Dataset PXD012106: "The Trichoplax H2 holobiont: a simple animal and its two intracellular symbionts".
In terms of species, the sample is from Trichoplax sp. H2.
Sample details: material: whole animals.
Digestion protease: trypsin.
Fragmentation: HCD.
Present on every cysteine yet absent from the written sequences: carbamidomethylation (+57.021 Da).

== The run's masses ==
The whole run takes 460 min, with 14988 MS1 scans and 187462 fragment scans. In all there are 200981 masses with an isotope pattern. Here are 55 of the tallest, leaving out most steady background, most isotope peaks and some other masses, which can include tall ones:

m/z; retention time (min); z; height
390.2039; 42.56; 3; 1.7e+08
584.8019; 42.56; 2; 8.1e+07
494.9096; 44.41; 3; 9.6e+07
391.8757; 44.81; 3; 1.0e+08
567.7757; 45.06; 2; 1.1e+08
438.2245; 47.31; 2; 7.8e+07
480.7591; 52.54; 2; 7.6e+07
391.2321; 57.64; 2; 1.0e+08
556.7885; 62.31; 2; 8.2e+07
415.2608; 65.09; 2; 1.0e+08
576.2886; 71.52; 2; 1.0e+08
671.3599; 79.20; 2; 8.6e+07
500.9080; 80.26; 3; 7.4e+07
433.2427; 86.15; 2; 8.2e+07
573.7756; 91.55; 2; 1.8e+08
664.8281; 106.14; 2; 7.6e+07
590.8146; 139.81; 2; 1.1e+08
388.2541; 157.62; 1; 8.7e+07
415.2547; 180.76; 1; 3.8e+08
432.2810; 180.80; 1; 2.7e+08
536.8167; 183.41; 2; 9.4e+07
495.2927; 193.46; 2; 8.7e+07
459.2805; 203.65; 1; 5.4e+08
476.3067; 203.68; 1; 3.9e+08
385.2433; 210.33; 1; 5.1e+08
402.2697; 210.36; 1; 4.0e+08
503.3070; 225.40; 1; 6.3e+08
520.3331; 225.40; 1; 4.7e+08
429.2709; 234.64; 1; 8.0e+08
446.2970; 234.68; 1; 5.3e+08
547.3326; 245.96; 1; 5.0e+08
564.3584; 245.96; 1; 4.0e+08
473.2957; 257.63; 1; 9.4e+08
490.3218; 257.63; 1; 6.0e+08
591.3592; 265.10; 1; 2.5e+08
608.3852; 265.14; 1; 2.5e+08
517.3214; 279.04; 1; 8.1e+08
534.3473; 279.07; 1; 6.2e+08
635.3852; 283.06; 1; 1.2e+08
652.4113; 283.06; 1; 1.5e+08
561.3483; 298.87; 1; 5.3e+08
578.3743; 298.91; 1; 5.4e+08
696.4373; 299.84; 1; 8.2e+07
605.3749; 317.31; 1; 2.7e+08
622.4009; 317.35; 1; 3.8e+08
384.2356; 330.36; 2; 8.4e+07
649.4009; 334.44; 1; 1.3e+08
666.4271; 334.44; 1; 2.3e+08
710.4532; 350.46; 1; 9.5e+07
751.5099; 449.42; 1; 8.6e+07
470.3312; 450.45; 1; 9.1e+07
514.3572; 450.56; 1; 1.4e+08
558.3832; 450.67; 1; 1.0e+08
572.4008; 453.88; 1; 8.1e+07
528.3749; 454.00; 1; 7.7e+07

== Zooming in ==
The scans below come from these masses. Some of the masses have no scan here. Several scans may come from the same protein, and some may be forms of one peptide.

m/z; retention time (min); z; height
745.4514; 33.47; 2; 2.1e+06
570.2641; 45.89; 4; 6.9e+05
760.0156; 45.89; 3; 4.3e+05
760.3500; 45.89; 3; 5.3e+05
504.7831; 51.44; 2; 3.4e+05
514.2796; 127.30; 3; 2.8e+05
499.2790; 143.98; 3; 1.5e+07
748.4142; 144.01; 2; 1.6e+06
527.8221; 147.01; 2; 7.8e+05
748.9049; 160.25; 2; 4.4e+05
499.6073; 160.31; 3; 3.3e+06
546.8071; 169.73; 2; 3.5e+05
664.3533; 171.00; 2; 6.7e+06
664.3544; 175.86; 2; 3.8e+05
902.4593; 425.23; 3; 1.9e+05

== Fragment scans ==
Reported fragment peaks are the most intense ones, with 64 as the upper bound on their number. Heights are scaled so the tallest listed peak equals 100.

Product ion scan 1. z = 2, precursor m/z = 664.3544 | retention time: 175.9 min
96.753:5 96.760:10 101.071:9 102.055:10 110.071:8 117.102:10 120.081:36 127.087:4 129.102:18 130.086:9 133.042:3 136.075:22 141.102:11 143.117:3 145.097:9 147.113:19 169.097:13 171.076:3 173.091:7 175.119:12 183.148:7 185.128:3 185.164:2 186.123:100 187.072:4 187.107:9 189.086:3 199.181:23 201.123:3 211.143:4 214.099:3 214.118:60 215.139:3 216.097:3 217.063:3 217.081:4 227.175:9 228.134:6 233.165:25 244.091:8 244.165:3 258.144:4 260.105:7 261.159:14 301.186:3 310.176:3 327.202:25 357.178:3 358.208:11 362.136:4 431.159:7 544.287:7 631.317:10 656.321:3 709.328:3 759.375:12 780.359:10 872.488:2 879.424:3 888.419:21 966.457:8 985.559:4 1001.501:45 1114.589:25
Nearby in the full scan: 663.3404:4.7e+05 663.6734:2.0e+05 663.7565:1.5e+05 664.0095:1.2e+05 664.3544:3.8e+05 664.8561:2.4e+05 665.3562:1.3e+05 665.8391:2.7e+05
Interpretation: NVILEQSWGGPK, probability 0.99
Protein: Heat shock protein 60 (TRIADDRAFT_54071, B3RR11, Trichoplax adhaerens)
Fragment ions: 186.123 (a2), 214.118 (b2), 1001.501 (y9), 327.202 (b3), 1114.589 (y10), 199.181 (internal IL-CO), 888.419 (y8), 147.113 (y1), 129.102 (y1-H2O), 759.375 (y7), 358.208 (y4), 102.055 (Imm-E), 631.317 (y6), 227.175 (internal IL), 101.071 (Imm-Q), 130.086 (y1-NH3), 544.287 (y5), 301.186 (y3), 216.097 (internal QS), 244.165 (y2), 310.176 (b3-NH3)

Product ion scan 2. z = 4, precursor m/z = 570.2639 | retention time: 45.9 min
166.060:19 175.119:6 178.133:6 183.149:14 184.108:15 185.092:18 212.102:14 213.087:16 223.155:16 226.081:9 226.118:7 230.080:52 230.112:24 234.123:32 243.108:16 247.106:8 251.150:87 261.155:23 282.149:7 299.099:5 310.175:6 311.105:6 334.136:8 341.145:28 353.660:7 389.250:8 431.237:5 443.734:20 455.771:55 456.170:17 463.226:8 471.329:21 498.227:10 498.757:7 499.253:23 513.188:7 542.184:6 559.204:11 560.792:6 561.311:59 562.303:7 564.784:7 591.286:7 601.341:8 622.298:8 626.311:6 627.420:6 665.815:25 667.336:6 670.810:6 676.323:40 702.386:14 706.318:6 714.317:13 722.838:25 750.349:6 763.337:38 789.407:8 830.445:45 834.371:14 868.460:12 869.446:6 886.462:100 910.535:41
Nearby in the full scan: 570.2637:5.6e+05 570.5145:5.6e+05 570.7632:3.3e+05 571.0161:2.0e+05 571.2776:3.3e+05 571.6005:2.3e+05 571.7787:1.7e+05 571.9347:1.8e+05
Interpretation: LHPDQDGANSDNQPIDGDKNK, probability 0.99
Protein: PDZ domain-containing protein (TRIADDRAFT_13274, B3RY40, Trichoplax adhaerens)
Fragment ions: 886.462 (y8), 251.150 (b2), 676.323 (y6), 763.337 (b7), 341.145 (internal PDQ), 665.815 (y12^2+), 722.838 (y13^2+), 499.253 (y9-NH3^2+), 261.155 (y2), 443.734 (y8^2+), 185.092 (internal PD-CO), 456.170 (internal PDQD), 243.108 (internal NQ), 223.155 (a2), 213.087 (internal PD), 834.371 (b8), 714.317 (y13-NH3^2+), 868.460 (y8-H2O), 622.298 (y11^2+), 463.226 (b4), 389.250 (y3), 789.407 (y7), 564.784 (y10^2+), 353.660 (b6^2+), 226.118 (internal QP), 498.757 (y9-H2O^2+), 591.286 (b5), 706.318 (b6), 626.311 (internal PIDGDK)

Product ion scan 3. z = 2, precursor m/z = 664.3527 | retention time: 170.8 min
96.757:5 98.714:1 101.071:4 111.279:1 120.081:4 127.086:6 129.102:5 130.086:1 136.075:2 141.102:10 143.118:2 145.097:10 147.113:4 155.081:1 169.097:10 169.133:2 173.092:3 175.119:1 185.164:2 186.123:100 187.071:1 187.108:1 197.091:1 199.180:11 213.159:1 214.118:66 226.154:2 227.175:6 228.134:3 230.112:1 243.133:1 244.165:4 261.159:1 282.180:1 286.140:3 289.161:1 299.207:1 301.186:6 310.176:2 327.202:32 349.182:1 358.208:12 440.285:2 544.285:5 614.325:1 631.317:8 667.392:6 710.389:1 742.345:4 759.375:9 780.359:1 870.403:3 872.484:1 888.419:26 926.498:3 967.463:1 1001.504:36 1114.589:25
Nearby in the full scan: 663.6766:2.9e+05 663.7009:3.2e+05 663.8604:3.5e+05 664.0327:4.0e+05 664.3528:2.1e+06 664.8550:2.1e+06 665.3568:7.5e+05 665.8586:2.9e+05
Same precursor as scan 1, but 5 min earlier. The peaks in common include scan 1's y3, y4, y5, y6, y7, y8, y9 and y10.
Interpretation: NVILEQSWGGPK, probability 0.99
Protein: Heat shock protein 60 (TRIADDRAFT_54071, B3RR11, Trichoplax adhaerens)
Fragment ions: 186.123 (a2), 214.118 (b2), 1001.504 (y9), 327.202 (b3), 888.419 (y8), 1114.589 (y10), 358.208 (y4), 199.180 (internal IL-CO), 759.375 (y7), 631.317 (y6), 227.175 (internal IL), 127.086 (internal GP-CO), 301.186 (y3), 544.285 (y5), 129.102 (y1-H2O), 742.345 (y7-NH3), 244.165 (y2), 101.071 (Imm-Q), 147.113 (y1), 870.403 (y8-H2O), 185.164 (internal VI-CO), 440.285 (b4), 226.154 (y2-H2O), 310.176 (b3-NH3), 299.207 (a3), 130.086 (y1-NH3), 243.133 (internal LE), 155.081 (internal GP), 197.091 (b2-NH3), 213.159 (internal VI)

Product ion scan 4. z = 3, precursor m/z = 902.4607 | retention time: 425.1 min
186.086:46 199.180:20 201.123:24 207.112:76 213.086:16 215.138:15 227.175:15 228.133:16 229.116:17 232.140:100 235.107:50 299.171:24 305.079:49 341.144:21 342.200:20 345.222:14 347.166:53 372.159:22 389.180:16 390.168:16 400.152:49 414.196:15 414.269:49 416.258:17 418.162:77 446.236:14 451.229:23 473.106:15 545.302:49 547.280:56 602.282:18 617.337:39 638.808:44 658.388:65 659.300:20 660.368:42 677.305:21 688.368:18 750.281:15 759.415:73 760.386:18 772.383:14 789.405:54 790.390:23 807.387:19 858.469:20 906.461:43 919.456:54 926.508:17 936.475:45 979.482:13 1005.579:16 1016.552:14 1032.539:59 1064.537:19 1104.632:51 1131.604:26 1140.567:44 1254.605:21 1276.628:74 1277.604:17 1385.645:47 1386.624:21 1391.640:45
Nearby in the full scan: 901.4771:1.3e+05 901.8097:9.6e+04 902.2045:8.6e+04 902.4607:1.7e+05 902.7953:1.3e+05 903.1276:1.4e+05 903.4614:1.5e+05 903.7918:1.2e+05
Interpretation: SFVDLDLLLGQIDPDQFELTVDGR, probability 0.99
Protein: PDZ domain-containing protein (TRIADDRAFT_13274, B3RY40, Trichoplax adhaerens)
Fragment ions: 232.140 (y2), 207.112 (a2), 1276.628 (y11), 547.280 (y5), 789.405 (y7), 919.456 (y8-NH3), 347.166 (y3), 235.107 (b2), 1391.640 (y12), 936.475 (y8), 638.808 (y11^2+), 660.368 (y6), 299.171 (internal LGQ), 790.390 (b7), 677.305 (b6), 341.144 (internal PDQ), 342.200 (internal LDL), 659.300 (b6-H2O), 1064.537 (y9), 414.196 (internal GQID), 1016.552 (b9), 446.236 (y4), 772.383 (b7-H2O)
Probably mixed in: MLEDLVVSLFPFPGIK (2+), giving 414.269 (y4), 602.282 (b5), 658.388 (y6), 1005.579 (y9)

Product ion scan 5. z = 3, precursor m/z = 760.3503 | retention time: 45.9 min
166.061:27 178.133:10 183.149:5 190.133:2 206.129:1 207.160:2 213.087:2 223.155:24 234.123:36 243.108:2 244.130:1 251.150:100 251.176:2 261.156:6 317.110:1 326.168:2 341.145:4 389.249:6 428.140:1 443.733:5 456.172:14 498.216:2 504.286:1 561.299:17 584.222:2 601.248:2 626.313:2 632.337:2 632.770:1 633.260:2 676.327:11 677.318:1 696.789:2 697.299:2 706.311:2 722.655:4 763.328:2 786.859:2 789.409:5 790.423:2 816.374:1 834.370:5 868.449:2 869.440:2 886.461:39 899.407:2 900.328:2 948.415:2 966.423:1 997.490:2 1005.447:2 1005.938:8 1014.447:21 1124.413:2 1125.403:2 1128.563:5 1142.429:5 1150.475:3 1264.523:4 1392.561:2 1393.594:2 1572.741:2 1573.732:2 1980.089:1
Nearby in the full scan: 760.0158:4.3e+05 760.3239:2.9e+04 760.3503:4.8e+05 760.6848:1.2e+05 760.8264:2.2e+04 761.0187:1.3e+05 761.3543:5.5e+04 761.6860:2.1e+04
Interpretation: LHPDQDGANSDNQPIDGDKNK isolated at M+1, probability 0.99
Protein: PDZ domain-containing protein (TRIADDRAFT_13274, B3RY40, Trichoplax adhaerens)
Fragment ions: 251.150 (b2), 886.461 (y8), 223.155 (a2), 1014.447 (y19^2+), 561.299 (y5), 456.172 (internal PDQD), 676.327 (y6), 1005.938 (y19-NH3^2+), 389.249 (y3), 261.156 (y2), 834.370 (b8), 443.733 (y8^2+), 1128.563 (y10), 789.409 (y7), 1264.523 (b12), 341.145 (internal PDQ), 1150.475 (b11), 326.168 (internal PID), 626.313 (internal PIDGDK), 243.108 (internal NQ), 786.859 (y15^2+), 868.449 (y8-H2O), 498.216 (internal PIDGD), 213.087 (internal PD), 869.440 (y8-NH3), 763.328 (b7), 1573.732 (y15 13C), 1005.447 (y19-H2O^2+), 696.789 (b13^2+), 1572.741 (y15), 948.415 (b9), 1392.561 (b13), 899.407 (y17-H2O^2+), 706.311 (b6), 997.490 (y9-NH3), 317.110 (internal NSD), 816.374 (b8-H2O), 632.770 (b12^2+), 244.130 (y2-NH3), 504.286 (y4)

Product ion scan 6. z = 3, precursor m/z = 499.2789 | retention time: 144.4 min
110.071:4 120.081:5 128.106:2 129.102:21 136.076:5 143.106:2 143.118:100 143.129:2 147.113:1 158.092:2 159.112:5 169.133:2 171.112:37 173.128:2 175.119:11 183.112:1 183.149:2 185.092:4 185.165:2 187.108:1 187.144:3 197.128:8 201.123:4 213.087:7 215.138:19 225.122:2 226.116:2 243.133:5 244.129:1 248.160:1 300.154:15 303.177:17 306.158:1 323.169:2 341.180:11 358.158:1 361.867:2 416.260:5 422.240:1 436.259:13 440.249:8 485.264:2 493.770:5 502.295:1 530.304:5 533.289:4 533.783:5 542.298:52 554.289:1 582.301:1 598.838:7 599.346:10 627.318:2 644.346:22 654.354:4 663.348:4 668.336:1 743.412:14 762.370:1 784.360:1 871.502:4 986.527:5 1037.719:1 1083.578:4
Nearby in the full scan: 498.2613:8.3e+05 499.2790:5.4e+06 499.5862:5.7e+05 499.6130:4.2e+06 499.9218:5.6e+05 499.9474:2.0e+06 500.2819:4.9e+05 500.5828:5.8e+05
Interpretation: GIELPDKVNNIGAR, probability 0.99
Protein: Heat shock protein 60 (TRIADDRAFT_54071, B3RR11, Trichoplax adhaerens)
Fragment ions: 143.118 (a2), 542.298 (y10^2+), 171.112 (b2), 644.346 (y6), 215.138 (internal IE-CO), 303.177 (y3), 300.154 (b3), 743.412 (y7), 436.259 (y8^2+), 175.119 (y1), 341.180 (internal PDK), 440.249 (internal PDKV), 598.838 (y11^2+), 213.087 (internal PD), 986.527 (y9), 533.783 (y10-NH3^2+), 243.133 (internal IE), 530.304 (y5), 493.770 (y9^2+), 416.260 (y4), 871.502 (y8), 1083.578 (y10), 654.354 (y12-H2O^2+), 533.289 (y10-H2O^2+), 185.092 (internal PD-CO), 627.318 (y6-NH3), 225.122 (internal IE-H2O), 158.092 (y1-NH3), 244.129 (internal DK), 554.289 (internal PDKVN), 668.336 (internal PDKVNN)

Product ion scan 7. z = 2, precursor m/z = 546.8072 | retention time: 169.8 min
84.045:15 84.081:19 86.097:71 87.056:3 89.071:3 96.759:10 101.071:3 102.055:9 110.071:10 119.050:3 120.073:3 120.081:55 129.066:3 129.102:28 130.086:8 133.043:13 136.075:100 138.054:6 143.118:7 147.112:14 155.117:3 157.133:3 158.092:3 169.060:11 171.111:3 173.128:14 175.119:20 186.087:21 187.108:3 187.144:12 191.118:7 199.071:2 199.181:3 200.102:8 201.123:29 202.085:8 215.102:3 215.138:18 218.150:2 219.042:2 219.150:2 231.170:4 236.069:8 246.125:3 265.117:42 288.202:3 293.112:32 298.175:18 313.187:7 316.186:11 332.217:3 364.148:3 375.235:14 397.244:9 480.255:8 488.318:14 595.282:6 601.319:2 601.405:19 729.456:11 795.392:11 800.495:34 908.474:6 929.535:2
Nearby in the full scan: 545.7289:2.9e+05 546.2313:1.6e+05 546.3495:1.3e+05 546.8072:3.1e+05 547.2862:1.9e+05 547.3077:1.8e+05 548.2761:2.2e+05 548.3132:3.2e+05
Interpretation: YEAQLISLR, probability 0.99
Protein: PDZ domain-containing protein (TRIADDRAFT_13274, B3RY40, Trichoplax adhaerens)
Fragment ions: 136.075 (Imm-Y), 86.097 (Imm-L/I), 265.117 (a2), 800.495 (y7), 293.112 (b2), 201.123 (internal IS), 175.119 (y1), 601.405 (y5), 84.045 (Imm-E-H2O), 173.128 (internal IS-CO), 488.318 (y4), 375.235 (y3), 729.456 (y6), 102.055 (Imm-E), 200.102 (internal AQ), 313.187 (internal AQL), 101.071 (Imm-Q), 288.202 (y2), 364.148 (b3), 158.092 (y1-NH3), 929.535 (y8)

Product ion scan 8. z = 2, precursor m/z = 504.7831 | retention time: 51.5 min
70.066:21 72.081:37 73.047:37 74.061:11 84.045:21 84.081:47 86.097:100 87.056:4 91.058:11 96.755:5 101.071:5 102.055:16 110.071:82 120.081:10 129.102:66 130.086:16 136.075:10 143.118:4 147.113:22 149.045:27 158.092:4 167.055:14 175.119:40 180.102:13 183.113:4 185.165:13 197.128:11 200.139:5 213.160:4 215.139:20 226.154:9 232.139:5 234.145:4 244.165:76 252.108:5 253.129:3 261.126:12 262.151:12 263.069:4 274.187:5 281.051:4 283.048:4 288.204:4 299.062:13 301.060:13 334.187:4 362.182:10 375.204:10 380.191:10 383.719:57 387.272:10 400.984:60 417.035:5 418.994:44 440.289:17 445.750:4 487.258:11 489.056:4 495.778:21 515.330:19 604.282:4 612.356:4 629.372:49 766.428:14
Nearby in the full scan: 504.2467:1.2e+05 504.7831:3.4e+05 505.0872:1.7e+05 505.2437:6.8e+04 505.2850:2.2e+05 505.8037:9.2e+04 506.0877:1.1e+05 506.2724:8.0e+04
Interpretation: ELHNQLVR, probability 0.99
Protein: PDZ domain-containing protein (TRIADDRAFT_13274, B3RY40, Trichoplax adhaerens)
Fragment ions: 86.097 (Imm-L/I), 110.071 (Imm-H), 383.719 (y6^2+), 629.372 (y5), 175.119 (y1), 72.081 (Imm-V), 84.045 (Imm-E-H2O), 495.778 (p-H2O^2+), 215.139 (a2), 515.330 (y4), 102.055 (a1), 766.428 (y6), 185.165 (internal LV-CO), 380.191 (b3), 387.272 (y3), 375.204 (y6-NH3^2+), 362.182 (b3-H2O), 274.187 (y2), 101.071 (Imm-Q), 252.108 (internal HN), 604.282 (b5-H2O), 213.160 (internal LV), 87.056 (Imm-N), 158.092 (y1-NH3)

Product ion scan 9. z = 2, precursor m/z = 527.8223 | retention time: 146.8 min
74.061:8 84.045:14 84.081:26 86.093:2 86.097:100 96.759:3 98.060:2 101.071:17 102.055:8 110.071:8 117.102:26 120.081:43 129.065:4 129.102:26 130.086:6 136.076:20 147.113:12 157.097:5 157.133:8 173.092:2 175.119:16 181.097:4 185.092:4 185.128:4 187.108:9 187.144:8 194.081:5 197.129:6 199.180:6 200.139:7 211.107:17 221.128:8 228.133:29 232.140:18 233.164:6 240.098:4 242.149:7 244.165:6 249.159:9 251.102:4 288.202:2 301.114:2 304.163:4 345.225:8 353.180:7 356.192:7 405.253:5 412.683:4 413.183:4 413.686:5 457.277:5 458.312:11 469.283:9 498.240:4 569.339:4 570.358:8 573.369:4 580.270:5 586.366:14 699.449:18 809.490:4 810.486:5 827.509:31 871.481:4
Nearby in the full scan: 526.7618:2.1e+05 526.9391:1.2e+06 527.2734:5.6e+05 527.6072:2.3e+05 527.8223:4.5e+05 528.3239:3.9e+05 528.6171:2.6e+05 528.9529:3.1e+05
Interpretation: VQQLQLLGR, probability 0.99
Protein: PDZ domain-containing protein (TRIADDRAFT_13274, B3RY40, Trichoplax adhaerens)
Fragment ions: 86.097 (Imm-L/I), 827.509 (y7), 228.133 (b2), 232.140 (y2), 699.449 (y6), 211.107 (b2-NH3), 101.071 (Imm-Q), 175.119 (y1), 586.366 (y5), 84.045 (Imm-Q-NH3), 458.312 (y4), 345.225 (y3), 200.139 (a2), 242.149 (internal QL), 356.192 (b3), 810.486 (y7-NH3), 569.339 (y5-NH3)

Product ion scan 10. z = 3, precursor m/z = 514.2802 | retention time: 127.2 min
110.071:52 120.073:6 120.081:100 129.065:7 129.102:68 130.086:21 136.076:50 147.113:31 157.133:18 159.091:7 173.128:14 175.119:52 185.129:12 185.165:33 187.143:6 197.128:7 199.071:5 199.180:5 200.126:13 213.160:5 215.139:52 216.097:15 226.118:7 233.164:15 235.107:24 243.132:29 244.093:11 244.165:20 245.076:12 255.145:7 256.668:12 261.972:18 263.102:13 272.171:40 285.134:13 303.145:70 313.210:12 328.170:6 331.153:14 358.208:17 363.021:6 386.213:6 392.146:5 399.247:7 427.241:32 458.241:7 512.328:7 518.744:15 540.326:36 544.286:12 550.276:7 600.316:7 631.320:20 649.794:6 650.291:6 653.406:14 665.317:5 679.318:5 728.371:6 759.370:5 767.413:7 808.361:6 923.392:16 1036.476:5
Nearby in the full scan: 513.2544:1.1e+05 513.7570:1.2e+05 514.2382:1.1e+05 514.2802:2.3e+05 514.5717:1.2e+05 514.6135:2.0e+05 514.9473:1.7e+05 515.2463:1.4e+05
Against scan 1, the neutral mass is about 213.12 Da heavier. The peaks in common include that scan's y1, y2, y4, y5, y6 and y7. Shifted by that mass: scan 1's b2 to 427.241 (b4 here), b3 to 540.326 (b5 here).
Interpretation: GRNVILEQSWGGPK, probability 0.99
Protein: Heat shock protein 60 (TRIADDRAFT_54071, B3RR11, Trichoplax adhaerens)
Fragment ions: 129.102 (y1-H2O), 540.326 (b5), 427.241 (b4), 147.113 (y1), 130.086 (y1-NH3), 631.320 (y6), 244.165 (y2), 358.208 (y4), 653.406 (b6), 544.286 (y5), 512.328 (a5), 159.091 (Imm-W), 399.247 (a4), 328.170 (b3), 759.370 (y7)

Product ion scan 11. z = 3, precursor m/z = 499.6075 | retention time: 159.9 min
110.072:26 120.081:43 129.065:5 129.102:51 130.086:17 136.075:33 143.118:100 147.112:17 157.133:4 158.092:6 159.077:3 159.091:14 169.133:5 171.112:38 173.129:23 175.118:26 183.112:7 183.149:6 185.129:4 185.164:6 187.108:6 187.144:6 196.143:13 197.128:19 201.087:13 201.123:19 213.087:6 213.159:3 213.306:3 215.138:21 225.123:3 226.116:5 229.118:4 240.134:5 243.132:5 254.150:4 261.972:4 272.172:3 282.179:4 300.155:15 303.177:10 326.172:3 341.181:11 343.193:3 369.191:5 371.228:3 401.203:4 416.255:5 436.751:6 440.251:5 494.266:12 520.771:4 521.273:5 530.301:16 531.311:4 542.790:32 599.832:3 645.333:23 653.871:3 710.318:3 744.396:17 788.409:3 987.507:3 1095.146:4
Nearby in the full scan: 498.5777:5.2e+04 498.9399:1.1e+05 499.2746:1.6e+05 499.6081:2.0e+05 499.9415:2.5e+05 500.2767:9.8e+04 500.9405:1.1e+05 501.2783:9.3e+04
Relative to scan 6, this peptide measures about 0.99 Da heavier. Recurring here: that scan's b2, b3, y1, y3, y4 and y5. Moved by the same mass, divided by the ion's charge: that scan's y6 to 645.333, y7 to 744.396, y8^2+ to 436.751, y9 to 987.507, y9^2+ to 494.266.
Interpretation: GIELPDKVN[+0.9840]NIGAR, probability 0.95
Protein: Heat shock protein 60 (TRIADDRAFT_54071, B3RR11, Trichoplax adhaerens)
Fragment ions: 143.118 (a2), 171.112 (b2), 542.790 (y10^2+), 175.118 (y1), 645.333 (y6), 744.396 (y7), 530.301 (y5), 300.155 (b3), 494.266 (y9^2+), 341.181 (internal PDK), 303.177 (y3), 158.092 (y1-NH3), 436.751 (y8^2+), 440.251 (internal PDKV), 416.255 (y4), 987.507 (y9), 326.172 (internal LPD)

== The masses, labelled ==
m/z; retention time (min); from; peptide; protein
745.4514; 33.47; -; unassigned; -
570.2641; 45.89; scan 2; LHPDQDGANSDNQPIDGDKNK; PDZ domain-containing protein (B3RY40)
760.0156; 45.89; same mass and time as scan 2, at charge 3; LHPDQDGANSDNQPIDGDKNK; PDZ domain-containing protein (B3RY40)
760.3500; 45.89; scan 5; LHPDQDGANSDNQPIDGDKNK isolated at M+1; PDZ domain-containing protein (B3RY40)
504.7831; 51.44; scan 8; ELHNQLVR; PDZ domain-containing protein (B3RY40)
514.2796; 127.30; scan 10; GRNVILEQSWGGPK; Heat shock protein 60 (B3RR11)
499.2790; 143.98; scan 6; GIELPDKVNNIGAR; Heat shock protein 60 (B3RR11)
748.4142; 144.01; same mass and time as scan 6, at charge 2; GIELPDKVNNIGAR; Heat shock protein 60 (B3RR11)
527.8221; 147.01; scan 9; VQQLQLLGR; PDZ domain-containing protein (B3RY40)
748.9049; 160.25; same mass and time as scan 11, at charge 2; GIELPDKVN[+0.9840]NIGAR; Heat shock protein 60 (B3RR11)
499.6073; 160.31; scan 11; GIELPDKVN[+0.9840]NIGAR; Heat shock protein 60 (B3RR11)
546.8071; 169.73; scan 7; YEAQLISLR; PDZ domain-containing protein (B3RY40)
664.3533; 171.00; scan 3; NVILEQSWGGPK; Heat shock protein 60 (B3RR11)
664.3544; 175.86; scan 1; NVILEQSWGGPK; Heat shock protein 60 (B3RR11)
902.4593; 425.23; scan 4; SFVDLDLLLGQIDPDQFELTVDGR; PDZ domain-containing protein (B3RY40)

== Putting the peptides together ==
- Scans 1, 3, 6, 10 and 11: 3 peptides of Heat shock protein 60 (TRIADDRAFT_54071, B3RR11, Trichoplax adhaerens). These scans cover residues 60-73 and 84-97 of its 578 residues.
- Scans 2, 4, 5, 7, 8 and 9: 5 peptides of PDZ domain-containing protein (TRIADDRAFT_13274, B3RY40, Trichoplax adhaerens). These scans cover residues 18-41, 68-76, 92-120 and 183-191 of its 352 residues.